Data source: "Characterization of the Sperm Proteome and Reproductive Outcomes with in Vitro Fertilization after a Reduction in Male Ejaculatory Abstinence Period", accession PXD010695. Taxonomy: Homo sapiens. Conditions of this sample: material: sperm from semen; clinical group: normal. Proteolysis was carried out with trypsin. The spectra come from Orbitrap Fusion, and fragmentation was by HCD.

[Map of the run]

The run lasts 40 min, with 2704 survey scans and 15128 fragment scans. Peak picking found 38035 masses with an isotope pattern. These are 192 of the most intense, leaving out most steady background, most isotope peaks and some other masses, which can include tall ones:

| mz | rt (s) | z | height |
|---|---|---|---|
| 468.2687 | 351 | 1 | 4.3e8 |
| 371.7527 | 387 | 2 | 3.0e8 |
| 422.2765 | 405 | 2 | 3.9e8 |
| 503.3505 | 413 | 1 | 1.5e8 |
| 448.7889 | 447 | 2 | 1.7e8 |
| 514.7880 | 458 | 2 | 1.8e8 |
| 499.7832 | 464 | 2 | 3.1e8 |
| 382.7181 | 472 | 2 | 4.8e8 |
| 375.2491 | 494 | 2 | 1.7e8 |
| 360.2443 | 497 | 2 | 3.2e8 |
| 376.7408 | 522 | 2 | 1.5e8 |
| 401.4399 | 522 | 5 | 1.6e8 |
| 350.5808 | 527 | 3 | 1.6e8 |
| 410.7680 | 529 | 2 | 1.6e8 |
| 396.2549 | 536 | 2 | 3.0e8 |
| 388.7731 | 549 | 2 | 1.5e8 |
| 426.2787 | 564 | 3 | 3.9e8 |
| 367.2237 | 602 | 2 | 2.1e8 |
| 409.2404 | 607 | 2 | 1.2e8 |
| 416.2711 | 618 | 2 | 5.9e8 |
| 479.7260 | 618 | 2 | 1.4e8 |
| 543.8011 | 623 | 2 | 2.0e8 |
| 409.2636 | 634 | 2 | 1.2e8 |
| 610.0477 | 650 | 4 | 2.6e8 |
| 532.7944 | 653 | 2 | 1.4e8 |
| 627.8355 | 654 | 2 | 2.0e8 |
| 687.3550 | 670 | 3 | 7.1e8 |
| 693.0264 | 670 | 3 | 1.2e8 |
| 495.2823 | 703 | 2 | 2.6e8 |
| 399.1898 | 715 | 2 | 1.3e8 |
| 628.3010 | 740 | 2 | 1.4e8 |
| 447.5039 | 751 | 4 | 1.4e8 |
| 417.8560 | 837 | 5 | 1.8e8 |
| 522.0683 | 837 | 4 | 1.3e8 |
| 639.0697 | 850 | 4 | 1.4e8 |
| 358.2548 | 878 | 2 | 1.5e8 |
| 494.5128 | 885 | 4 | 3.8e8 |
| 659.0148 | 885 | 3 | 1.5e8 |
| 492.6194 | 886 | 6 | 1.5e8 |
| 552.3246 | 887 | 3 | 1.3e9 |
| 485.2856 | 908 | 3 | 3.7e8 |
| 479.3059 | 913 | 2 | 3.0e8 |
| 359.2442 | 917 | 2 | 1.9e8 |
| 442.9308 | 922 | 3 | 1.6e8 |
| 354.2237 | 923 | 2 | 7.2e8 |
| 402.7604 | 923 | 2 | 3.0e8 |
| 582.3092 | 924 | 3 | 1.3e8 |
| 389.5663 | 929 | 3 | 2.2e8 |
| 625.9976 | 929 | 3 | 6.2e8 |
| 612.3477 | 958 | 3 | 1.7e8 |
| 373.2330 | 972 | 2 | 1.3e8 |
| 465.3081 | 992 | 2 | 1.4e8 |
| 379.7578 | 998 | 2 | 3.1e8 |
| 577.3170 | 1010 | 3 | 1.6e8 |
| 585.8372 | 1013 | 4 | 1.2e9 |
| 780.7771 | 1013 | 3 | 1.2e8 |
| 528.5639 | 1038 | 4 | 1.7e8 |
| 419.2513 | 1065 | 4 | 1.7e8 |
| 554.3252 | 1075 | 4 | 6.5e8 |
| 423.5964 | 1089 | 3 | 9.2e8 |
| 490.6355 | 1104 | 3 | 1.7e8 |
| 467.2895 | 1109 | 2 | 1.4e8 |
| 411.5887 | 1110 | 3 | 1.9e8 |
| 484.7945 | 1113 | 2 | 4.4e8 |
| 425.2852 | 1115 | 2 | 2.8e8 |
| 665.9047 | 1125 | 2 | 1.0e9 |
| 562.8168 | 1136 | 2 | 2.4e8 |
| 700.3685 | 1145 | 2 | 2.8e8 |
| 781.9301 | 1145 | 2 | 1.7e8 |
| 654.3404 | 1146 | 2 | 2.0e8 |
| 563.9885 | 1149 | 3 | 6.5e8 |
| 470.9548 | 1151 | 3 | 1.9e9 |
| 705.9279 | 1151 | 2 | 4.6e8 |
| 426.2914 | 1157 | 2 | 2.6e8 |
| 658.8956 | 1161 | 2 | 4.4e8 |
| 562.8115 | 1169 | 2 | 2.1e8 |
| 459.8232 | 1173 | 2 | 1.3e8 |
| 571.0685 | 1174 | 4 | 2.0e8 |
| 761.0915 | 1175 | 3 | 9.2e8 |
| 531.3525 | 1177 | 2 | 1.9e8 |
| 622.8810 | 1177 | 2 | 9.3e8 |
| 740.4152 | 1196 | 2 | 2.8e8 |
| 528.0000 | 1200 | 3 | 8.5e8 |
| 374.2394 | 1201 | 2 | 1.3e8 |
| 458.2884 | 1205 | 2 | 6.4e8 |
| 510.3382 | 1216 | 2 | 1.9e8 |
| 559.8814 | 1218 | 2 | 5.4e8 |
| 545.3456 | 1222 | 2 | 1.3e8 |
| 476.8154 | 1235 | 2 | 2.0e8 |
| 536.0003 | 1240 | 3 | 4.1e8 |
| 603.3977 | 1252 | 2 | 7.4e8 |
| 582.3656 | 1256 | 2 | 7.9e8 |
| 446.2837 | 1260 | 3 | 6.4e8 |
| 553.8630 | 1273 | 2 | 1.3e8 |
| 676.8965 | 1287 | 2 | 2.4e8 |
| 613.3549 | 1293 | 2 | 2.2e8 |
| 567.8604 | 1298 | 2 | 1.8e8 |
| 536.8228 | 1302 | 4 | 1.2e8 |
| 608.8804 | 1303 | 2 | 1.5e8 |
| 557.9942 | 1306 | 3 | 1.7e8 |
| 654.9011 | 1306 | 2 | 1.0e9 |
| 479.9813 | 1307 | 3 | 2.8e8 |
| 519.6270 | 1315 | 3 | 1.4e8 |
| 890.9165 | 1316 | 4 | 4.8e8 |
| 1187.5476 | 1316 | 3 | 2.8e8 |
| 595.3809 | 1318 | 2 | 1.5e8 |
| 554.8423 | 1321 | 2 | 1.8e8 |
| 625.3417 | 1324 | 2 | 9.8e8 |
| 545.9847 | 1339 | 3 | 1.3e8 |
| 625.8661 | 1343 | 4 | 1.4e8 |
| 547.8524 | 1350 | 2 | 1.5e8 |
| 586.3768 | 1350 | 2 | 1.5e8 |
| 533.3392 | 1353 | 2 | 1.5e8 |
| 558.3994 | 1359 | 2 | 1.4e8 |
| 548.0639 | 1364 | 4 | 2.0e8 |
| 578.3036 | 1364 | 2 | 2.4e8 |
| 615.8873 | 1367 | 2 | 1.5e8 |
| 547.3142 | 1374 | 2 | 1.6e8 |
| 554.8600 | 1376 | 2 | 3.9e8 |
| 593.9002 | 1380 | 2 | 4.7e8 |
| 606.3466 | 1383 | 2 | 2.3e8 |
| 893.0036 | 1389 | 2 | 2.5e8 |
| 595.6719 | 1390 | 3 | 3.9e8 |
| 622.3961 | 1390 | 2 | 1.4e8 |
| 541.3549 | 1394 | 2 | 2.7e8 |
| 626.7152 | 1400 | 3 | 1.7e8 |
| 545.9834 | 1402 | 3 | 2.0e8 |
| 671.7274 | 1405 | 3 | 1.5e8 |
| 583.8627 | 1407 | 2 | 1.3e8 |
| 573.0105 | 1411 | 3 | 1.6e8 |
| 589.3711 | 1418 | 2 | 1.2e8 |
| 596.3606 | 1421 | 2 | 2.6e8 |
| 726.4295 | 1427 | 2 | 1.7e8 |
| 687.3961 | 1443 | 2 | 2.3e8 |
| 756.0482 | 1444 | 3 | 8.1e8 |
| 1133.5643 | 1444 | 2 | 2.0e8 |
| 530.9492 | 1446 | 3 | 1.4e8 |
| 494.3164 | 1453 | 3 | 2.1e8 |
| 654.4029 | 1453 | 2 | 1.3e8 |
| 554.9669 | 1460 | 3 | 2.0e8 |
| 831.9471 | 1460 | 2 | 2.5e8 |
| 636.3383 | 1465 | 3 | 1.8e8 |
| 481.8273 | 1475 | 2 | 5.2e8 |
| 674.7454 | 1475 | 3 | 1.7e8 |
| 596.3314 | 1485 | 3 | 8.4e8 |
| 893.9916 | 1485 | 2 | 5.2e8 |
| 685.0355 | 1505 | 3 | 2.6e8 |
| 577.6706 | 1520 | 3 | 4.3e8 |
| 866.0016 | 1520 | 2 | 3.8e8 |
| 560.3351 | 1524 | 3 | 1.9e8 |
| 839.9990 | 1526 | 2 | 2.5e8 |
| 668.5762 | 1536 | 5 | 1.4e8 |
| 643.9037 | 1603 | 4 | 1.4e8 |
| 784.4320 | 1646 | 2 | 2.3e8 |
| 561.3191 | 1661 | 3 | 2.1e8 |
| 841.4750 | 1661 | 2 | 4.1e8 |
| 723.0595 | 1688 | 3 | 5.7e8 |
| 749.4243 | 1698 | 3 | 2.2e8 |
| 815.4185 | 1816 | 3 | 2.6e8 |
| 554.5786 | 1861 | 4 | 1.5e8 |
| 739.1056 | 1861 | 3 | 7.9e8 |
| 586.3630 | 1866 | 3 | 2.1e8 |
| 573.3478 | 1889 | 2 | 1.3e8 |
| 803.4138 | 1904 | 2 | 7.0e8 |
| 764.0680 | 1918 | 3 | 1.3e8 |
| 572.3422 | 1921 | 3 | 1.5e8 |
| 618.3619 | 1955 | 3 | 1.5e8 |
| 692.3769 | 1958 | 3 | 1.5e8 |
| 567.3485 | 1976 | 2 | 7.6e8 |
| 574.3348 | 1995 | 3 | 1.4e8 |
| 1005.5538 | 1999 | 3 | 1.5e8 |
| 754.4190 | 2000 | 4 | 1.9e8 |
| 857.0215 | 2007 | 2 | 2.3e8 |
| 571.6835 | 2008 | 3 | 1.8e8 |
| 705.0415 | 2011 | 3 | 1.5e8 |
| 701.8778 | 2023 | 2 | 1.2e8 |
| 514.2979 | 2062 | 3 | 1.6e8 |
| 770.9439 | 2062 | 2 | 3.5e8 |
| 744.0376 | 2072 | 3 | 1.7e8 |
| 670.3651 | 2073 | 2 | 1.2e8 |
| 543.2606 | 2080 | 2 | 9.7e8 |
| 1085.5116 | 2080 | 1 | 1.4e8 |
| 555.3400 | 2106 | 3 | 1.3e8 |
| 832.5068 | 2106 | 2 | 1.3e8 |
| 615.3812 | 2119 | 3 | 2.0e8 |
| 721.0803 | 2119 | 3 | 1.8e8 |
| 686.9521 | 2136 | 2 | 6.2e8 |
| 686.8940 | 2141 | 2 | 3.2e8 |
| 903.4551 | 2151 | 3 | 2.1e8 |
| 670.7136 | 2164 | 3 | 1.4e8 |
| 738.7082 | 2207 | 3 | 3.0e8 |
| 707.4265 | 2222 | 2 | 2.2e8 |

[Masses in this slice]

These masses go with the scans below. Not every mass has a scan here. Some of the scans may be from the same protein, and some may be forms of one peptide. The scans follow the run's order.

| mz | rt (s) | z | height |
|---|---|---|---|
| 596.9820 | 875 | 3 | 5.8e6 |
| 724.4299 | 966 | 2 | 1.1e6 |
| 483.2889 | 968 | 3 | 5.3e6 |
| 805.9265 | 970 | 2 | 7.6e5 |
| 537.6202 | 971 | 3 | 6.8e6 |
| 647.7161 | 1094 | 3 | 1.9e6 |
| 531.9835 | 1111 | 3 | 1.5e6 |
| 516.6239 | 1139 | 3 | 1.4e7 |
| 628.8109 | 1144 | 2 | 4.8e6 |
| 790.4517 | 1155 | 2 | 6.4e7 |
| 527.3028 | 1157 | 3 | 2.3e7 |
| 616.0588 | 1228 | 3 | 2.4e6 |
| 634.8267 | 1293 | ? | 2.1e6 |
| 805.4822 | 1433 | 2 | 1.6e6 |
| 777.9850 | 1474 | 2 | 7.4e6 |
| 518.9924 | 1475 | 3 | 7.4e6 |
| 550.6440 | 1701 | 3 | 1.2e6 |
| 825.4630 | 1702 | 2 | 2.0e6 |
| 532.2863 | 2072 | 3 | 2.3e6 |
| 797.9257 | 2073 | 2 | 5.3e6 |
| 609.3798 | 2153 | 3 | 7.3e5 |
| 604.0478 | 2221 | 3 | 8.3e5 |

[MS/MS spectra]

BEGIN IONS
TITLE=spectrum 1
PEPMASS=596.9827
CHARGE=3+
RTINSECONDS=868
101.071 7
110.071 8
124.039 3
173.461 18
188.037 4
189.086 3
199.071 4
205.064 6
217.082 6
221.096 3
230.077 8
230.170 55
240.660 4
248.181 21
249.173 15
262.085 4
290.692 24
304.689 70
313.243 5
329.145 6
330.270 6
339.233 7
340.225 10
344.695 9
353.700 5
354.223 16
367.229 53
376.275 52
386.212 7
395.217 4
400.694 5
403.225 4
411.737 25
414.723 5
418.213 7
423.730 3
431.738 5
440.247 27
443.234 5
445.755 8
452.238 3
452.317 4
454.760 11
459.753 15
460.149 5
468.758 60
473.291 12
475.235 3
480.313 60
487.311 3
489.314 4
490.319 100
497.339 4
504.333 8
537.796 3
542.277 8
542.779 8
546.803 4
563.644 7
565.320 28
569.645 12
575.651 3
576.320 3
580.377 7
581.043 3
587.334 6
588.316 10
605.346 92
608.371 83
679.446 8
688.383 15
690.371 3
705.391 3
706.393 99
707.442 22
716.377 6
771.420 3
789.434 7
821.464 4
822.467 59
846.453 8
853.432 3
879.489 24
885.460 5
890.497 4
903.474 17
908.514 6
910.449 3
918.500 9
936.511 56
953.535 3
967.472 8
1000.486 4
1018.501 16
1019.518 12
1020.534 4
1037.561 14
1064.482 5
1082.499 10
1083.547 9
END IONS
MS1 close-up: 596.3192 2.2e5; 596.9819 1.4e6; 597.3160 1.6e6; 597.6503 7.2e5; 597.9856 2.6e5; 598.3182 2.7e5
ID: (+229.16)-HLQVDGGM(+15.99)TN(+0.98)NK(+229.16)
Conf.: very strong, 99%
Protein: Glycerol kinase 2 (GK2, Q14410)
Ions assigned: {"376.28": "y1", "490.32": "y2", "605.35": "y3", "706.39": "y4", "353.70": "y4^2+", "853.43": "y5", "910.45": "y6", "967.47": "y7", "1082.50": "y8", "367.23": "b1", "480.31": "b2", "240.66": "b2^2+", "608.37": "b3", "304.69": "b3^2+", "707.44": "b4", "354.22": "b4^2+", "822.47": "b5", "411.74": "b5^2+", "879.49": "b6", "440.25": "b6^2+", "936.51": "b7", "468.76": "b7^2+", "1083.55": "b8", "542.28": "b8^2+", "473.29": "y2-NH3", "587.33": "y3-H2O", "588.32": "y3-NH3", "688.38": "y4-H2O", "344.70": "y4-H2O^2+", "789.43": "y5-CH4SO", "418.21": "y5-H2O^2+", "846.45": "y6-CH4SO", "903.47": "y7-CH4SO", "475.24": "y7-H2O^2+", "1018.50": "y8-CH4SO", "1064.48": "y8-H2O", "403.23": "b5-NH3^2+", "431.74": "b6-NH3^2+", "918.50": "b7-H2O", "459.75": "b7-H2O^2+", "339.23": "a1", "452.32": "a2", "580.38": "a3", "679.45": "a4", "908.51": "a7", "575.65": "precursor-CH4SO^3+", "189.09": "internal TN(+0.98)-CO", "199.07": "internal TN(+0.98)-H2O", "205.06": "internal GM(+15.99)", "217.08": "internal TN(+0.98)", "230.08": "internal N(+0.98)N", "262.09": "internal GGM(+15.99)", "329.15": "internal VDGG", "101.07": "imm Q", "110.07": "imm H", "230.17": "whole tag", "542.78": "b8^2+ isotope"}

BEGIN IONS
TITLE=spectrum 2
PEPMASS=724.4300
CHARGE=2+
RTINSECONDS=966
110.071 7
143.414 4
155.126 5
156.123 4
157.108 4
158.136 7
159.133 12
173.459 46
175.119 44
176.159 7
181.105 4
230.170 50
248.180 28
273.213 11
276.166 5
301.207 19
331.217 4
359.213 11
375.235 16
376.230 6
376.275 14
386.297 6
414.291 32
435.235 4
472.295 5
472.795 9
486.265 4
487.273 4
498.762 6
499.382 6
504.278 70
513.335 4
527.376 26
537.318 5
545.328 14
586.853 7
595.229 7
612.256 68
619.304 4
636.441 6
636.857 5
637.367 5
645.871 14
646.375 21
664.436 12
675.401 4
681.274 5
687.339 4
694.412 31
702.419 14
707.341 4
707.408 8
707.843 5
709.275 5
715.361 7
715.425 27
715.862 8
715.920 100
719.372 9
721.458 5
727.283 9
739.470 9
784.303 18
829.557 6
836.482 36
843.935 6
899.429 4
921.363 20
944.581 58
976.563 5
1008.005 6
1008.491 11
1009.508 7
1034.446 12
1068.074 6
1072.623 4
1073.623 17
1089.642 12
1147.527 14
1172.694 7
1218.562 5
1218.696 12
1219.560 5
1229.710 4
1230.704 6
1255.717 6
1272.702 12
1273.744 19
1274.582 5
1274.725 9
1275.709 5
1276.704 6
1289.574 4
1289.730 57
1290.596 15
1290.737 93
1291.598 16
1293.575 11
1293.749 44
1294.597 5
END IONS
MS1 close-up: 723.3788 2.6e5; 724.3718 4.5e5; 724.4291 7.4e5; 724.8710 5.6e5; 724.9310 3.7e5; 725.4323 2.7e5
ID: (+229.16)-ELK(+229.16)DEVTR
Conf.: very strong, 99%
Protein: Kinesin-like protein KIF1A (KIF1A, Q12756)
Ions assigned: {"175.12": "y1", "276.17": "y2", "375.24": "y3", "504.28": "y4", "619.30": "y5", "976.56": "y6", "1089.64": "y7", "545.33": "y7^2+", "359.21": "b1", "472.30": "b2", "829.56": "b3", "944.58": "b4", "472.80": "b4^2+", "1073.62": "b5", "537.32": "b5^2+", "1172.69": "b6", "586.85": "b6^2+", "1273.74": "b7", "157.11": "y1-H2O", "486.27": "y4-H2O", "1072.62": "y7-NH3", "331.22": "a1", "715.43": "precursor-H2O^2+", "715.92": "precursor-NH3^2+", "230.17": "whole tag"}

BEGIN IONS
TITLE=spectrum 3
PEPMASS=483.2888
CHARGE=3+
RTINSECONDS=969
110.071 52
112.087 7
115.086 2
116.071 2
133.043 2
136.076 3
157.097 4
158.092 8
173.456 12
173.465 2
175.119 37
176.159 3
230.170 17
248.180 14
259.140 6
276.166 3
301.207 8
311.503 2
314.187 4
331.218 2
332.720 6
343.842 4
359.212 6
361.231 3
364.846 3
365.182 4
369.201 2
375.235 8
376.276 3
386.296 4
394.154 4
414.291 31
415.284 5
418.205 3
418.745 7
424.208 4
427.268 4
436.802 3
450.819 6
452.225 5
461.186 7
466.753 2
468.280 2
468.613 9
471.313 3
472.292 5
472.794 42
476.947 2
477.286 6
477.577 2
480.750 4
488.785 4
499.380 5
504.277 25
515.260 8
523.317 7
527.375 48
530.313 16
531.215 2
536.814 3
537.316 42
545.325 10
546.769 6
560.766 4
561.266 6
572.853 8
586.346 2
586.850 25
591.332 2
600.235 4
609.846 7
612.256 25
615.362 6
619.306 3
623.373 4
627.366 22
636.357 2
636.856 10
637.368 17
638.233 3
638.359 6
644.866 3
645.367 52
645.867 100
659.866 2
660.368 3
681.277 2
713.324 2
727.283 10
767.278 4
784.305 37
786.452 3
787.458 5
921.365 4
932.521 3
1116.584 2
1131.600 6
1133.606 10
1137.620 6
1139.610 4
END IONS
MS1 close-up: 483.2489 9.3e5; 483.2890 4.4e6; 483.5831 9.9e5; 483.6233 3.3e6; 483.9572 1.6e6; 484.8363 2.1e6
Same neutral mass as scan 2, in a different charge state and at about the same time. Shared peaks include that scan's b5^2+, b6^2+, y1, y2, y3, y4, y5 and y7^2+.
ID: (+229.16)-ELK(+229.16)DEVTR
Conf.: very strong, 99%
Protein: Kinesin-like protein KIF1A (KIF1A, Q12756)
Ions assigned: {"175.12": "y1", "276.17": "y2", "375.24": "y3", "504.28": "y4", "619.31": "y5", "488.79": "y6^2+", "545.33": "y7^2+", "359.21": "b1", "472.29": "b2", "415.28": "b3^2+", "472.79": "b4^2+", "537.32": "b5^2+", "586.85": "b6^2+", "637.37": "b7^2+", "158.09": "y1-NH3", "259.14": "y2-NH3", "536.81": "y7-NH3^2+", "331.22": "a1", "477.29": "precursor-H2O^3+", "112.09": "imm R-NH3", "230.17": "whole tag"}

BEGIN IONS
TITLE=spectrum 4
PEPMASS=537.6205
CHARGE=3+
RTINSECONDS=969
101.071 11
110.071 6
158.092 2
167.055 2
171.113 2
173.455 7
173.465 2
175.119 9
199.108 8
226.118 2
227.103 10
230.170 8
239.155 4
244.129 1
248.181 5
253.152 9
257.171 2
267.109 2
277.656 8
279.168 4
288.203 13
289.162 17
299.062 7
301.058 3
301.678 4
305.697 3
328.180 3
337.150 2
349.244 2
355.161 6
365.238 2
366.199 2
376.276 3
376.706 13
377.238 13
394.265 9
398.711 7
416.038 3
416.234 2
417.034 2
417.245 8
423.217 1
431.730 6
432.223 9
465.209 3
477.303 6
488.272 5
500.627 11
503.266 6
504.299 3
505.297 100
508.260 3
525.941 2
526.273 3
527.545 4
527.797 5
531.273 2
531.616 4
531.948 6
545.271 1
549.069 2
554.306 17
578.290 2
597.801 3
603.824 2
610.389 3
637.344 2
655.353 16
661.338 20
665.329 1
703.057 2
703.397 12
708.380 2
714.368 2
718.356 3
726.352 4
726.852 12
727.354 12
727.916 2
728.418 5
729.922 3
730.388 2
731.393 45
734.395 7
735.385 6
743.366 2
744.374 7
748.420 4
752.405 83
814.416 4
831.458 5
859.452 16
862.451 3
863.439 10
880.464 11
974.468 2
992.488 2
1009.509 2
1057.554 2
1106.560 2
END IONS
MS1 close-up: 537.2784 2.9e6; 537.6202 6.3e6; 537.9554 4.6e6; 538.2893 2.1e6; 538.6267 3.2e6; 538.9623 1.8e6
ID: (+229.16)-FQPEQPTHEIR
Conf.: very strong, 99%
Protein: Testis-specific serine/threonine-protein kinase 4 (TSSK4, Q6SA08)
Ions assigned: {"175.12": "y1", "288.20": "y2", "417.25": "y3", "554.31": "y4", "277.66": "y4^2+", "655.35": "y5", "328.18": "y5^2+", "752.41": "y6", "376.71": "y6^2+", "880.46": "y7", "1009.51": "y8", "1106.56": "y9", "377.24": "b1", "505.30": "b2", "731.39": "b4", "859.45": "b5", "1057.55": "b7", "158.09": "y1-NH3", "637.34": "y5-H2O", "734.40": "y6-H2O", "735.39": "y6-NH3", "862.45": "y7-H2O", "863.44": "y7-NH3", "431.73": "y7-H2O^2+", "432.22": "y7-NH3^2+", "992.49": "y8-NH3", "545.27": "y9-NH3^2+", "488.27": "b2-NH3", "714.37": "b4-NH3", "349.24": "a1", "477.30": "a2", "703.40": "a4", "831.46": "a5", "531.62": "precursor-H2O^3+", "531.95": "precursor-NH3^3+", "171.11": "internal PT-CO", "199.11": "internal PT", "226.12": "internal QP", "227.10": "internal PE", "267.11": "internal HE", "337.15": "internal QPE-H2O", "355.16": "internal QPE", "465.21": "internal PTHE", "578.29": "internal PTHEI", "101.07": "imm Q", "110.07": "imm H", "230.17": "whole tag"}

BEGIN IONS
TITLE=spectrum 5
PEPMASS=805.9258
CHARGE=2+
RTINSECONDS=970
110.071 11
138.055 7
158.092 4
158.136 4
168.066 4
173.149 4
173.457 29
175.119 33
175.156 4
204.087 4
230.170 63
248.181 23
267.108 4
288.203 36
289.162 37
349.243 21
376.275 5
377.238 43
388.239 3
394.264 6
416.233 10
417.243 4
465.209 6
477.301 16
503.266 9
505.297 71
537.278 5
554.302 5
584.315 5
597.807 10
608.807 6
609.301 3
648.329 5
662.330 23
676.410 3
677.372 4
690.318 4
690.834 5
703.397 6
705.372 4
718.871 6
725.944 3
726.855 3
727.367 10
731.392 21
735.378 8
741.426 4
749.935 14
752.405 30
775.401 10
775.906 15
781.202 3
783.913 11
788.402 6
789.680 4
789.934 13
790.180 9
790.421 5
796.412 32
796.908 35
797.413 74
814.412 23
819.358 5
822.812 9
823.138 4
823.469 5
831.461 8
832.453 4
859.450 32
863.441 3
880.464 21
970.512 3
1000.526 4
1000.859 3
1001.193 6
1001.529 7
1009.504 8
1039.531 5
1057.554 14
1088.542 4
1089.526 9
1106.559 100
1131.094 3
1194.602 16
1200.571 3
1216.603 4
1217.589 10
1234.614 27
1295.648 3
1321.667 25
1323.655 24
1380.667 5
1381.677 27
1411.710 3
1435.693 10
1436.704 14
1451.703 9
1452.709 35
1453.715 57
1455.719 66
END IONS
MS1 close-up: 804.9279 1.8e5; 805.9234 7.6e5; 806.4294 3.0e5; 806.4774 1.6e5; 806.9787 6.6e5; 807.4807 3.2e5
The same neutral mass as scan 4, in a different charge state and at about the same time. Shared peaks include that scan's y1, y2, y3, y4, y6, y7, y8 and y9.
ID: (+229.16)-FQPEQPTHEIR
Conf.: very strong, 99%
Protein: Testis-specific serine/threonine-protein kinase 4 (TSSK4, Q6SA08)
Ions assigned: {"175.12": "y1", "288.20": "y2", "417.24": "y3", "554.30": "y4", "752.41": "y6", "880.46": "y7", "1009.50": "y8", "1106.56": "y9", "1234.61": "y10", "377.24": "b1", "505.30": "b2", "731.39": "b4", "859.45": "b5", "1057.55": "b7", "1194.60": "b8", "597.81": "b8^2+", "1323.66": "b9", "662.33": "b9^2+", "718.87": "b10^2+", "158.09": "y1-NH3", "537.28": "y4-NH3", "735.38": "y6-NH3", "863.44": "y7-NH3", "1088.54": "y9-H2O", "1089.53": "y9-NH3", "1216.60": "y10-H2O", "1217.59": "y10-NH3", "608.81": "y10-H2O^2+", "609.30": "y10-NH3^2+", "1039.53": "b7-H2O", "349.24": "a1", "477.30": "a2", "703.40": "a4", "831.46": "a5", "1295.65": "a9", "797.41": "precursor-NH3^2+", "267.11": "internal HE", "465.21": "internal PTHE", "690.32": "internal PEQPTH", "110.07": "imm H", "230.17": "whole tag"}

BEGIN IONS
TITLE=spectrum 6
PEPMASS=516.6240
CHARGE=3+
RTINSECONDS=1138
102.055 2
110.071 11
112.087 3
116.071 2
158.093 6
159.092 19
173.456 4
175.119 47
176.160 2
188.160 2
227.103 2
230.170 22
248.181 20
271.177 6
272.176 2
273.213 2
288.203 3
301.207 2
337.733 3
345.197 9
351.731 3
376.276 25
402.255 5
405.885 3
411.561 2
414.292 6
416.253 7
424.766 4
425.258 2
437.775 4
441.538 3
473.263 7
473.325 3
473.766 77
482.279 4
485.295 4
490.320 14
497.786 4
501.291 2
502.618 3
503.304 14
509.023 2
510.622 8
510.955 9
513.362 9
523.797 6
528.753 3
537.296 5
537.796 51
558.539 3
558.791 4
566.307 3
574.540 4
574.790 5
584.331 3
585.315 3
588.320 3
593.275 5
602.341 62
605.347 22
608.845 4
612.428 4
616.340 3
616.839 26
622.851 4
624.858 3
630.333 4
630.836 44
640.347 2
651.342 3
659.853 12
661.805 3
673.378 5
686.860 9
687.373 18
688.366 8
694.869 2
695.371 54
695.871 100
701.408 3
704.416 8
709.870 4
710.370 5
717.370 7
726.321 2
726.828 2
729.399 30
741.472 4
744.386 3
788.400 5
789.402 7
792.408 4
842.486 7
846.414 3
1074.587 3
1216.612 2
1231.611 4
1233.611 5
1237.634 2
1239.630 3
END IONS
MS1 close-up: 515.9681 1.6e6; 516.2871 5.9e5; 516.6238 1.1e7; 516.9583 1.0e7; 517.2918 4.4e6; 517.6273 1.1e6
ID: (+229.16)-DK(+229.16)EDQWIR
Conf.: very strong, 99%
Protein: Acireductone dioxygenase (ADI1, Q9BV57)
Ions assigned: {"175.12": "y1", "288.20": "y2", "602.34": "y4", "717.37": "y5", "846.41": "y6", "345.20": "b1", "351.73": "b2^2+", "416.25": "b3^2+", "473.77": "b4^2+", "1074.59": "b5", "537.80": "b5^2+", "630.84": "b6^2+", "687.37": "b7^2+", "158.09": "y1-NH3", "271.18": "y2-NH3", "584.33": "y4-H2O", "585.32": "y4-NH3", "510.62": "precursor-H2O^3+", "102.06": "imm E", "112.09": "imm R-NH3", "159.09": "imm W", "230.17": "whole tag", "510.96": "precursor-H2O^3+ isotope"}

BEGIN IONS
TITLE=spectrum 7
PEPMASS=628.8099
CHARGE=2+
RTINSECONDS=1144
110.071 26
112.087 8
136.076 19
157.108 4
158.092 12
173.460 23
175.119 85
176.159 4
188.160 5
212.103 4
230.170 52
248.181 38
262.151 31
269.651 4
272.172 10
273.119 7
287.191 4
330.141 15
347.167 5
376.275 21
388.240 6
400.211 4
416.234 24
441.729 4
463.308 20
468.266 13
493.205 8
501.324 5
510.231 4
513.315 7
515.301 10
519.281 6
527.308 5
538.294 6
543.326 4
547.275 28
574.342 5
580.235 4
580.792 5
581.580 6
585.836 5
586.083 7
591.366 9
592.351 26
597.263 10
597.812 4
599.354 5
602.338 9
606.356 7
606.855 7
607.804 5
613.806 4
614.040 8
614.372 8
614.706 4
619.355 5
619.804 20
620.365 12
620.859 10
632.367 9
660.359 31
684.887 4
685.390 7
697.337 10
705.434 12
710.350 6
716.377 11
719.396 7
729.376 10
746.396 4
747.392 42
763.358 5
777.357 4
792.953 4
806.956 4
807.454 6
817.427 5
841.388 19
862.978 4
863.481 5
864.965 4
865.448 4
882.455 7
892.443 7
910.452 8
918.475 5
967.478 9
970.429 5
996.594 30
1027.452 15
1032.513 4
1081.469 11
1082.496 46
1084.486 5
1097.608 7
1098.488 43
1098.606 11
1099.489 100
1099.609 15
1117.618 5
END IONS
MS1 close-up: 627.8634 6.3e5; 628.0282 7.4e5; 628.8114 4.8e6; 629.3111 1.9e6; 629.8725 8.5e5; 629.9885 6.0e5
ID: (+229.16)-GEMLSYGDR
Conf.: very strong, 99%
Protein: Queuosine 5'-phosphate N-glycosylase/hydrolase (QNG1, Q5T6V5)
Ions assigned: {"175.12": "y1", "347.17": "y3", "510.23": "y4", "597.26": "y5", "710.35": "y6", "841.39": "y7", "970.43": "y8", "287.19": "b1", "416.23": "b2", "547.28": "b3", "660.36": "b4", "747.39": "b5", "910.45": "b6", "967.48": "b7", "1082.50": "b8", "157.11": "y1-H2O", "158.09": "y1-NH3", "273.12": "y2-NH3", "330.14": "y3-NH3", "493.21": "y4-NH3", "580.24": "y5-NH3", "729.38": "b5-H2O", "892.44": "b6-H2O", "388.24": "a2", "519.28": "a3", "632.37": "a4", "719.40": "a5", "882.46": "a6", "619.80": "precursor-H2O^2+", "112.09": "imm R-NH3", "136.08": "imm Y", "230.17": "whole tag"}

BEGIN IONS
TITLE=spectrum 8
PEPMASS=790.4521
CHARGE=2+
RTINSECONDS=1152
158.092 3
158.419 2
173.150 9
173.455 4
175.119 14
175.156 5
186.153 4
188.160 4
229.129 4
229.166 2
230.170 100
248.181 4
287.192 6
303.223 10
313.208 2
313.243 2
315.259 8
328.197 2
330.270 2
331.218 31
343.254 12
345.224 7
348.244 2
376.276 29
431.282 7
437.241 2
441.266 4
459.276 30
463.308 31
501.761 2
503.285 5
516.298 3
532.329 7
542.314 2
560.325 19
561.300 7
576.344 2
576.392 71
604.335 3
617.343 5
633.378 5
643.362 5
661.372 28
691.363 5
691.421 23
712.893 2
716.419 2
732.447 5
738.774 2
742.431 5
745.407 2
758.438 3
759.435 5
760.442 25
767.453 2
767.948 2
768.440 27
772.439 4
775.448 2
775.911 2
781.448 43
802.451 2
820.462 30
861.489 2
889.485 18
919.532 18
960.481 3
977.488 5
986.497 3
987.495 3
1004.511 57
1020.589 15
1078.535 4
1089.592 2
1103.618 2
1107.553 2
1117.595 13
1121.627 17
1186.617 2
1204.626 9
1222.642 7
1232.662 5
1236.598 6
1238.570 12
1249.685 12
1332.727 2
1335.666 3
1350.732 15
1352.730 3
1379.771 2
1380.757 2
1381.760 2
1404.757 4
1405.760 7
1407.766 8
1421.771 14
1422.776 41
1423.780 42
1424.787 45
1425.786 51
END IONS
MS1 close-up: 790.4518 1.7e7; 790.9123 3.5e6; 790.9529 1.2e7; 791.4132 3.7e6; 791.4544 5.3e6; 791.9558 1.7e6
ID: (+229.16)-TQTTVEDLSK(+229.16)
Conf.: very strong, 99%
Protein: Glycerol kinase 2 (GK2, Q14410)
Ions assigned: {"376.28": "y1", "463.31": "y2", "576.39": "y3", "691.42": "y4", "820.46": "y5", "919.53": "y6", "1121.63": "y8", "1249.69": "y9", "331.22": "b1", "459.28": "b2", "560.33": "b3", "661.37": "b4", "760.44": "b5", "889.49": "b6", "1004.51": "b7", "1117.60": "b8", "1204.63": "b9", "802.45": "y5-H2O", "1103.62": "y8-H2O", "1232.66": "y9-NH3", "441.27": "b2-H2O", "542.31": "b3-H2O", "643.36": "b4-H2O", "742.43": "b5-H2O", "986.50": "b7-H2O", "1186.62": "b9-H2O", "303.22": "a1", "431.28": "a2", "532.33": "a3", "633.38": "a4", "732.45": "a5", "861.49": "a6", "781.45": "precursor-H2O^2+", "230.17": "whole tag", "987.50": "b7-H2O isotope"}
Likely co-fragmented peptide: (+229.16)-LC(+57.02)TSVTESEVAR/2 at m/z 790.91, with y1 175.12, y3 345.22, b2 503.29, y5 561.30, b3 604.34, b4 691.36, y9 977.49, y10 1078.54, b8 1107.55, b9 1236.60, y11 1238.57, b10 1335.67

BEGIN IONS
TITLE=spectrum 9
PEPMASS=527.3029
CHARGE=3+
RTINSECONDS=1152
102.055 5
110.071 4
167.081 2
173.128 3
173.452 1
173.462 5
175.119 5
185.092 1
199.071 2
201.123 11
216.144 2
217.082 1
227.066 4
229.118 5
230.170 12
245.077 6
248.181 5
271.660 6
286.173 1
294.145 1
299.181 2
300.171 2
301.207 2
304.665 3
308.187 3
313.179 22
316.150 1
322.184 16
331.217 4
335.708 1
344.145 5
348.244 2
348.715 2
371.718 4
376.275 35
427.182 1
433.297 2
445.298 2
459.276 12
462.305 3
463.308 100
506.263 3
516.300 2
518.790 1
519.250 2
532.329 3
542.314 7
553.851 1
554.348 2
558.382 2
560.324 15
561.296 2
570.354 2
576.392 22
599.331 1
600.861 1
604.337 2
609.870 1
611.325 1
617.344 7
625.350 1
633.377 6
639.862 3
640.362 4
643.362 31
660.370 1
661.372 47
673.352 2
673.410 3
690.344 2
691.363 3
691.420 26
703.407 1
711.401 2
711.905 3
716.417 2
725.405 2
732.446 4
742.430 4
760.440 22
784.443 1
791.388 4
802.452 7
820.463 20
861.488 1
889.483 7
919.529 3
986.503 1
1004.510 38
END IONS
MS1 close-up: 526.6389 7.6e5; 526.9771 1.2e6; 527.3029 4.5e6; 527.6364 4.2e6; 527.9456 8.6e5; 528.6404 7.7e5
The same neutral mass as scan 8, in a different charge state and at about the same time. Recurring here: that scan's b6, b7, y1, y2, y3, y4, y5 and y6.
ID: (+229.16)-TQTTVEDLSK(+229.16)
Conf.: very strong, 99%
Protein: Glycerol kinase 2 (GK2, Q14410)
Ions assigned: {"376.28": "y1", "463.31": "y2", "576.39": "y3", "691.42": "y4", "820.46": "y5", "919.53": "y6", "625.35": "y9^2+", "331.22": "b1", "459.28": "b2", "560.32": "b3", "661.37": "b4", "760.44": "b5", "889.48": "b6", "1004.51": "b7", "445.30": "y2-H2O", "558.38": "y3-H2O", "673.41": "y4-H2O", "802.45": "y5-H2O", "542.31": "b3-H2O", "643.36": "b4-H2O", "742.43": "b5-H2O", "986.50": "b7-H2O", "532.33": "a3", "633.38": "a4", "732.45": "a5", "861.49": "a6", "173.13": "internal TV-CO", "201.12": "internal TV", "217.08": "internal ED-CO", "227.07": "internal ED-H2O", "229.12": "internal VE", "245.08": "internal ED", "316.15": "internal DLS", "344.15": "internal VED", "102.06": "imm E", "230.17": "whole tag"}

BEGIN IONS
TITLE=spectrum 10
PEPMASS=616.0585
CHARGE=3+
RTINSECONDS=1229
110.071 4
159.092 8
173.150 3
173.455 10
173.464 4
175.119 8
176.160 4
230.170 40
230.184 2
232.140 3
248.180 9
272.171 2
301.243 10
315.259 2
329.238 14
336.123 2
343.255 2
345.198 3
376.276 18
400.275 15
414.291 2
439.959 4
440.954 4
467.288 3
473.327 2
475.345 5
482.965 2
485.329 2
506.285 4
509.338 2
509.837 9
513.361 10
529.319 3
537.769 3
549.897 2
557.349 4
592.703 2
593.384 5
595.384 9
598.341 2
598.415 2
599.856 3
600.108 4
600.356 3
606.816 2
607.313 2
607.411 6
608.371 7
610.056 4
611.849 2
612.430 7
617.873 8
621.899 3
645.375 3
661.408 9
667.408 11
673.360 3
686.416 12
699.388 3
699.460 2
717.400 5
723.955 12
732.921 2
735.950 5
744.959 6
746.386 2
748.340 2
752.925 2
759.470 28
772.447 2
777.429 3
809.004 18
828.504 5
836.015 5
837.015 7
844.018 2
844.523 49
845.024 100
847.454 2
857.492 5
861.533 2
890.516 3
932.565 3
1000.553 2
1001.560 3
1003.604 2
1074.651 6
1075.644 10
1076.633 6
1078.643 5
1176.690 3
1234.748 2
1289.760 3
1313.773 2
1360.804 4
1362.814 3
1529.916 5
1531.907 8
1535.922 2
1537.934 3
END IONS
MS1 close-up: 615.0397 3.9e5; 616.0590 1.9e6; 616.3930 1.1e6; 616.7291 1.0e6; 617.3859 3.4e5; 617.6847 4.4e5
ID: (+229.16)-VAIVSEK(+229.16)GEVK(+229.16)
Conf.: very strong, 99%
Protein: Kinesin-like protein KIF1A (KIF1A, Q12756)
Ions assigned: {"376.28": "y1", "475.35": "y2", "661.41": "y4", "509.84": "y5^2+", "1234.75": "y7", "617.87": "y7^2+", "667.41": "y8^2+", "723.96": "y9^2+", "759.47": "y10^2+", "329.24": "b1", "400.28": "b2", "513.36": "b3", "612.43": "b4", "699.46": "b5", "828.50": "b6", "593.38": "b7^2+", "621.90": "b8^2+", "686.42": "b9^2+", "735.95": "b10^2+", "301.24": "a1", "610.06": "precursor-H2O^3+", "230.17": "whole tag"}

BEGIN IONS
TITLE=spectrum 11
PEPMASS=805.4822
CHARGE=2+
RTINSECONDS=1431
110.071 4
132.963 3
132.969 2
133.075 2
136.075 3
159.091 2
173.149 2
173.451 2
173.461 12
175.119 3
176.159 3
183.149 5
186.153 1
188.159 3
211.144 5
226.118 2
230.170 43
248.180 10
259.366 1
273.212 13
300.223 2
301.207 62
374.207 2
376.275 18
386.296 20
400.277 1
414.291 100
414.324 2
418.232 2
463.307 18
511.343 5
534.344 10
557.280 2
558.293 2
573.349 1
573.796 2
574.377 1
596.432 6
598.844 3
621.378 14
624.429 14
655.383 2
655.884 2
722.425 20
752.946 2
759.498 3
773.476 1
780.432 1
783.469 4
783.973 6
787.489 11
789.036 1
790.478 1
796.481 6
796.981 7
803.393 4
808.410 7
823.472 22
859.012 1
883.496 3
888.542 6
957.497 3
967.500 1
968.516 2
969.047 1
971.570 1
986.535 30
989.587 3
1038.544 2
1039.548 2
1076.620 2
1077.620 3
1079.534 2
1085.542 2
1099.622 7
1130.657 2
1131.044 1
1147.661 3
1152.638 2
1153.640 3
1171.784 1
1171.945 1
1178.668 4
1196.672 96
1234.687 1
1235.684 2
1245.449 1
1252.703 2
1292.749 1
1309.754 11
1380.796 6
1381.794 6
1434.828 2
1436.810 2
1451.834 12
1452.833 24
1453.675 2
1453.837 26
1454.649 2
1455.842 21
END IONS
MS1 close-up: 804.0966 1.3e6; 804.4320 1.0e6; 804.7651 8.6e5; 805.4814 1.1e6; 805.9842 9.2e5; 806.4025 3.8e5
ID: (+229.16)-ALPIYTTSASK(+229.16)
Conf.: very strong, 99%
Protein: Palmitoyltransferase ZDHHC20 (ZDHHC20, Q5W0Z9)
Ions assigned: {"376.28": "y1", "463.31": "y2", "534.34": "y3", "621.38": "y4", "722.43": "y5", "823.47": "y6", "986.54": "y7", "1099.62": "y8", "1196.67": "y9", "598.84": "y9^2+", "1309.75": "y10", "655.38": "y10^2+", "301.21": "b1", "414.29": "b2", "511.34": "b3", "624.43": "b4", "787.49": "b5", "888.54": "b6", "989.59": "b7", "1076.62": "b8", "1147.66": "b9", "1234.69": "b10", "968.52": "y7-H2O", "1178.67": "y9-H2O", "971.57": "b7-H2O", "273.21": "a1", "386.30": "a2", "596.43": "a4", "759.50": "a5", "796.48": "precursor-H2O^2+", "183.15": "internal LP-CO", "211.14": "internal LP", "374.21": "internal PIY", "136.08": "imm Y", "230.17": "whole tag", "655.88": "y10^2+ isotope", "796.98": "precursor-H2O^2+ isotope", "1077.62": "b8 isotope", "1235.68": "b10 isotope"}

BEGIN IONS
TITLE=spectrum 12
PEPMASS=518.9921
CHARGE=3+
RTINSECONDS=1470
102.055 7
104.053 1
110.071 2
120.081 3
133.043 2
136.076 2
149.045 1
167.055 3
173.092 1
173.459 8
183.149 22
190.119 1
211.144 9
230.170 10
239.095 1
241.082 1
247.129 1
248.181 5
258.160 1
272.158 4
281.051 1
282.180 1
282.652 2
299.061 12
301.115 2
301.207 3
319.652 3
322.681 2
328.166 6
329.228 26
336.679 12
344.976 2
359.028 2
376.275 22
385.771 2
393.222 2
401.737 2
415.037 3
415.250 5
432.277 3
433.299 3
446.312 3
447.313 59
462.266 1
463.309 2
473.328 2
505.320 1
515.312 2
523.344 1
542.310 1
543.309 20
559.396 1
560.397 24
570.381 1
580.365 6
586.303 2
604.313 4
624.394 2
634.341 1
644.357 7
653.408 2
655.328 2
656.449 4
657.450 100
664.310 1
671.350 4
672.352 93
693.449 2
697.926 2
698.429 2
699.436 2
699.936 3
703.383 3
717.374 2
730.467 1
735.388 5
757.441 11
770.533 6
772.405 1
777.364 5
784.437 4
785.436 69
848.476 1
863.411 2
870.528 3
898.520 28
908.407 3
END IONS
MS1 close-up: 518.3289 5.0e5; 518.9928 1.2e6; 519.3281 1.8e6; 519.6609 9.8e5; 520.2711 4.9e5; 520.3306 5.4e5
ID: (+229.16)-ANQEILPIAK(+229.16)
Conf.: very strong, 99%
Protein: Sodium/potassium-transporting ATPase subunit alpha-4 (ATP1A4, Q13733)
Ions assigned: {"376.28": "y1", "447.31": "y2", "560.40": "y3", "657.45": "y4", "329.23": "y4^2+", "770.53": "y5", "385.77": "y5^2+", "301.21": "b1", "415.25": "b2", "543.31": "b3", "672.35": "b4", "785.44": "b5", "898.52": "b6", "655.33": "b4-NH3", "515.31": "a3", "644.36": "a4", "757.44": "a5", "870.53": "a6", "183.15": "internal LP-CO", "211.14": "internal LP", "282.18": "internal PIA", "102.06": "imm E", "230.17": "whole tag"}

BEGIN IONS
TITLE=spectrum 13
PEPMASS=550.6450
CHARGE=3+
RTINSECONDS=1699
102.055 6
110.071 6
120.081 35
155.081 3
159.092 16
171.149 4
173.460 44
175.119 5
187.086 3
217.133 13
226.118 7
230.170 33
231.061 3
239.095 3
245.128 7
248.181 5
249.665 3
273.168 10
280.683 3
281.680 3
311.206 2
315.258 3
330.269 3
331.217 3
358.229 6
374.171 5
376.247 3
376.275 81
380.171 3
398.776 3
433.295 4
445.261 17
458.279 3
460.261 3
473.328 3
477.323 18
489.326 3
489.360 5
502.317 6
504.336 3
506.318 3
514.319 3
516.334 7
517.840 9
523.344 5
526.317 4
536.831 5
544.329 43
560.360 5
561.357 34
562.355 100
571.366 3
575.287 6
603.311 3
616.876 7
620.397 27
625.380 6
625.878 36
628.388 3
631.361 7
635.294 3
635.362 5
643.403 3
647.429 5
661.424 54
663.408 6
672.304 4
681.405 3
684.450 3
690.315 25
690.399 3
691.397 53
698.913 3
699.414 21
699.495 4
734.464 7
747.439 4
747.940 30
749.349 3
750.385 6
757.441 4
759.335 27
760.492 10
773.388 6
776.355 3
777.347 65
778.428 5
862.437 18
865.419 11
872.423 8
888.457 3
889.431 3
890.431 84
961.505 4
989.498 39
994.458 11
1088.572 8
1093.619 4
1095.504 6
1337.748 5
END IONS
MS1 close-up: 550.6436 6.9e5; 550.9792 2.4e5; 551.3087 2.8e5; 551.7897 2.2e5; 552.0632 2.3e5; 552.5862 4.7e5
ID: (+229.16)-TEDDSLVVWK(+229.16)
Conf.: very strong, 99%
Protein: Serine/threonine-protein kinase Nek9 (NEK9, Q8TD19)
Ions assigned: {"376.28": "y1", "562.36": "y2", "281.68": "y2^2+", "661.42": "y3", "760.49": "y4", "331.22": "b1", "460.26": "b2", "575.29": "b3", "690.32": "b4", "777.35": "b5", "890.43": "b6", "989.50": "b7", "1088.57": "b8", "273.17": "y2-NH3^2+", "672.30": "b4-H2O", "759.34": "b5-H2O", "872.42": "b6-H2O", "749.35": "a5", "862.44": "a6", "961.51": "a7", "231.06": "internal DD", "102.06": "imm E", "159.09": "imm W", "230.17": "whole tag"}

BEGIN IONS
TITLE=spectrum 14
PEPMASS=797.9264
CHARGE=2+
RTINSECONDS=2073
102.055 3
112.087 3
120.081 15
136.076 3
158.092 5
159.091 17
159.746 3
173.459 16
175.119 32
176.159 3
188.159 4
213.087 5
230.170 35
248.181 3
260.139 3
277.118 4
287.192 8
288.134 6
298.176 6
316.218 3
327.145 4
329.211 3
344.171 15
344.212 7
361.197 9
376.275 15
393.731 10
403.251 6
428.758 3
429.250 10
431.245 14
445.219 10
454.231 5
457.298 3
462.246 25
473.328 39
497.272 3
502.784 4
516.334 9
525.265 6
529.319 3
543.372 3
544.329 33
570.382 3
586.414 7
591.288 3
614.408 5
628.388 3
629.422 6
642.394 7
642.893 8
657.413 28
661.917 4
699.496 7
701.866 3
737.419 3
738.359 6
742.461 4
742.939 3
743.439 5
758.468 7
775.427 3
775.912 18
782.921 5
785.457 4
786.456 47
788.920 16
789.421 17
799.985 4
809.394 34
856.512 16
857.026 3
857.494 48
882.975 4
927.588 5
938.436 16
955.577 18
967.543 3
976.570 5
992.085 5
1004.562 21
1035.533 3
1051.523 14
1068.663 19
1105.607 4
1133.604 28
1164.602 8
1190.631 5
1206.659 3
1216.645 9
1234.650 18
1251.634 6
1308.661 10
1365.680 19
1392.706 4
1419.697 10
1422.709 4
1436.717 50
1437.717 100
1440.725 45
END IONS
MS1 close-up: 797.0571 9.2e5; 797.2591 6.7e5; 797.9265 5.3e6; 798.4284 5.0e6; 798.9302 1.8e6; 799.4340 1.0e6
ID: (+229.16)-GGSLIEAFETWR
Conf.: very strong, 99%
Protein: Dihydropyrimidinase (DPYS, Q14117)
Ions assigned: {"175.12": "y1", "361.20": "y2", "462.25": "y3", "591.29": "y4", "738.36": "y5", "809.39": "y6", "938.44": "y7", "1051.52": "y8", "1164.60": "y9", "1251.63": "y10", "1308.66": "y11", "287.19": "b1", "344.21": "b2", "431.25": "b3", "544.33": "b4", "657.41": "b5", "786.46": "b6", "857.49": "b7", "1004.56": "b8", "1133.60": "b9", "1234.65": "b10", "158.09": "y1-NH3", "344.17": "y2-NH3", "445.22": "y3-NH3", "1216.65": "b10-H2O", "316.22": "a2", "403.25": "a3", "516.33": "a4", "629.42": "a5", "976.57": "a8", "1105.61": "a9", "1206.66": "a10", "788.92": "precursor-H2O^2+", "260.14": "internal TW-CO", "277.12": "internal FE", "288.13": "internal TW", "102.06": "imm E", "112.09": "imm R-NH3", "120.08": "imm F", "159.09": "imm W", "230.17": "whole tag", "789.42": "precursor-H2O^2+ isotope"}

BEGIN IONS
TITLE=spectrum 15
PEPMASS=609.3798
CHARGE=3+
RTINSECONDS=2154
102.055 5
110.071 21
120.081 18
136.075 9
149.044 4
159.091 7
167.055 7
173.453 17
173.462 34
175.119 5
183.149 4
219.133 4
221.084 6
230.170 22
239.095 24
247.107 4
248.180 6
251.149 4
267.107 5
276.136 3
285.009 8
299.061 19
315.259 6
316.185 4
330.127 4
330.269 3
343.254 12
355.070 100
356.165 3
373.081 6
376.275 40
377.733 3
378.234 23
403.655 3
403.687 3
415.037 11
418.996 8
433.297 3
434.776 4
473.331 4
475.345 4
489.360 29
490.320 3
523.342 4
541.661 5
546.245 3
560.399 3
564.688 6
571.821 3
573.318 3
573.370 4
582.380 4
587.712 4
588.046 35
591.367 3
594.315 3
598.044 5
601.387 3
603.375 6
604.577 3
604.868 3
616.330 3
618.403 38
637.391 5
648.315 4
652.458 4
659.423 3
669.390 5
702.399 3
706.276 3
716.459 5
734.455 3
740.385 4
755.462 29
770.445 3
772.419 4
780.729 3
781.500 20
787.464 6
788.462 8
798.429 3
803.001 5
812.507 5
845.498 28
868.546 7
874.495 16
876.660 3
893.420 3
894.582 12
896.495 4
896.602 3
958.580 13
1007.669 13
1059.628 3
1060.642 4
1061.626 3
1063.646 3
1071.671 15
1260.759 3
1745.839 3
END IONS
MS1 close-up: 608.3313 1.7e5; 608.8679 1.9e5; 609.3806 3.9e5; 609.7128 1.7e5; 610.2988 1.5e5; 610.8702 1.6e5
ID: (+229.16)-M(+15.99)LLLEILHEIK(+229.16)
Conf.: very strong, 98%
Protein: ERO1-like protein alpha (ERO1A, Q96HE7)
Ions assigned: {"376.28": "y1", "489.36": "y2", "618.40": "y3", "755.46": "y4", "378.23": "y4^2+", "868.55": "y5", "434.78": "y5^2+", "603.38": "b3", "716.46": "b4", "845.50": "b5", "958.58": "b6", "1071.67": "b7", "604.87": "b8^2+", "669.39": "b9^2+", "652.46": "b4-CH4SO", "781.50": "b5-CH4SO", "894.58": "b6-CH4SO", "1007.67": "b7-CH4SO", "588.05": "precursor-CH4SO^3+", "102.06": "imm E", "110.07": "imm H", "230.17": "whole tag"}

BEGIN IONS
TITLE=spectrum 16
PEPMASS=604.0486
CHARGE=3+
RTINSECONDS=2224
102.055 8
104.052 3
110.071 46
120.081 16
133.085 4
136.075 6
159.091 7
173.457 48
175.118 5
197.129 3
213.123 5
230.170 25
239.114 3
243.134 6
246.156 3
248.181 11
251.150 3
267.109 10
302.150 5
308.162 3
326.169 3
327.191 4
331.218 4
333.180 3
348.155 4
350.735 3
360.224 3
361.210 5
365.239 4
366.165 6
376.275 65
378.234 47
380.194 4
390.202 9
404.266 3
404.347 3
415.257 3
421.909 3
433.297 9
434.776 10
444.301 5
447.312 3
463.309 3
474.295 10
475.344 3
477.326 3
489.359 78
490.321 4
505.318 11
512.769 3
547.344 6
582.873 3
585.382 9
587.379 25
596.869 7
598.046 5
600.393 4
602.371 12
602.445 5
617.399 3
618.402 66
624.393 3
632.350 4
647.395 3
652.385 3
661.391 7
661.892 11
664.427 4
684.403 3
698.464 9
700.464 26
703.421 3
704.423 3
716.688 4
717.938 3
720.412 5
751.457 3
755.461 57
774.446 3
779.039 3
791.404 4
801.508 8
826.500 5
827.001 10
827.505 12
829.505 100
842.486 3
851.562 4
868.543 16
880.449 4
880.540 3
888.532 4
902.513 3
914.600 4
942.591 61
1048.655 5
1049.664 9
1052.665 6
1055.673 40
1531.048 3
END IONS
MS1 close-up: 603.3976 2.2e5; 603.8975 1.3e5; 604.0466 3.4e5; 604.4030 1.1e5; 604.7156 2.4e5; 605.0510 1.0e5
Relative to scan 15, the neutral mass is about 15.99 Da lighter. The peaks in common include that scan's y1, y2, y3, y4, y4^2+, y5 and y5^2+. Moved by the same mass: that scan's b3 to 587.38, b4 to 700.46, b5 to 829.51, b6 to 942.59, b7 to 1055.67.
ID: (+229.16)-MLLLEILHEIK(+229.16)
Conf.: very strong, 99%
Protein: ERO1-like protein alpha (ERO1A, Q96HE7)
Ions assigned: {"376.28": "y1", "489.36": "y2", "618.40": "y3", "755.46": "y4", "378.23": "y4^2+", "868.54": "y5", "434.78": "y5^2+", "361.21": "b1", "474.30": "b2", "587.38": "b3", "700.46": "b4", "829.51": "b5", "942.59": "b6", "1055.67": "b7", "596.87": "b8^2+", "661.39": "b9^2+", "717.94": "b10^2+", "600.39": "y3-H2O", "652.39": "b9-H2O^2+", "801.51": "a5", "914.60": "a6", "598.05": "precursor-H2O^3+", "239.11": "internal HE-CO", "243.13": "internal LE", "251.15": "internal LH", "267.11": "internal HE", "380.19": "internal LHE", "102.06": "imm E", "104.05": "imm M", "110.07": "imm H", "230.17": "whole tag", "661.89": "b9^2+ isotope"}

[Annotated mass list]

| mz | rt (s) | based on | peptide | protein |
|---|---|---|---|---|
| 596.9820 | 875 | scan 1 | (+229.16)-HLQVDGGM(+15.99)TN(+0.98)NK(+229.16) | GK2 |
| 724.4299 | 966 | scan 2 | (+229.16)-ELK(+229.16)DEVTR | KIF1A |
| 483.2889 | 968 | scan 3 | (+229.16)-ELK(+229.16)DEVTR | KIF1A |
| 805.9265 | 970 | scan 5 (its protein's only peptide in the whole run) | (+229.16)-FQPEQPTHEIR | TSSK4 (rests on one peptide) |
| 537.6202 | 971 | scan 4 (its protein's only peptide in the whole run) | (+229.16)-FQPEQPTHEIR | TSSK4 (rests on one peptide) |
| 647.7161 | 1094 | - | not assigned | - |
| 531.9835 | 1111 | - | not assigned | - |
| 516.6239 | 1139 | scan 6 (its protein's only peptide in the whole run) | (+229.16)-DK(+229.16)EDQWIR | ADI1 (rests on one peptide) |
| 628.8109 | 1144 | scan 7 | (+229.16)-GEMLSYGDR | QNG1 |
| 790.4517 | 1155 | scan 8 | (+229.16)-TQTTVEDLSK(+229.16) | GK2 |
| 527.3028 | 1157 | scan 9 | (+229.16)-TQTTVEDLSK(+229.16) | GK2 |
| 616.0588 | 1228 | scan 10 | (+229.16)-VAIVSEK(+229.16)GEVK(+229.16) | KIF1A |
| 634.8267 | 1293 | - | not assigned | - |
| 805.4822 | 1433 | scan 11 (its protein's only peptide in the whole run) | (+229.16)-ALPIYTTSASK(+229.16) | ZDHHC20 (rests on one peptide) |
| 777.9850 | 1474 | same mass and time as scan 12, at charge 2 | (+229.16)-ANQEILPIAK(+229.16) | ATP1A4 |
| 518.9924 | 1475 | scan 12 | (+229.16)-ANQEILPIAK(+229.16) | ATP1A4 |
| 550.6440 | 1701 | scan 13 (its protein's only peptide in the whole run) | (+229.16)-TEDDSLVVWK(+229.16) | NEK9 (rests on one peptide) |
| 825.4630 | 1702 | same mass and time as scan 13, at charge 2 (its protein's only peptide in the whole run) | (+229.16)-TEDDSLVVWK(+229.16) | NEK9 (rests on one peptide) |
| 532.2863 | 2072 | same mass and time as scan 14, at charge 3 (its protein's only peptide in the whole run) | (+229.16)-GGSLIEAFETWR | DPYS (rests on one peptide) |
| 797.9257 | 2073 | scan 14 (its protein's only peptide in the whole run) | (+229.16)-GGSLIEAFETWR | DPYS (rests on one peptide) |
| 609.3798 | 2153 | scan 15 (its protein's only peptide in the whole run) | (+229.16)-M(+15.99)LLLEILHEIK(+229.16) | ERO1A (rests on one peptide) |
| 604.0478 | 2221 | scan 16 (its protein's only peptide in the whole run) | (+229.16)-MLLLEILHEIK(+229.16) | ERO1A (rests on one peptide) |

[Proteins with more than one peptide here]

- Scans 1, 8 and 9: 2 peptides of Glycerol kinase 2 (GK2, Q14410). These scans cover residues 119-128 and 421-432 of its 553 residues.
- Scans 2, 3 and 10: 2 peptides of Kinesin-like protein KIF1A (KIF1A, Q12756). These scans cover residues 371-378 and 870-880 of its 1690 residues.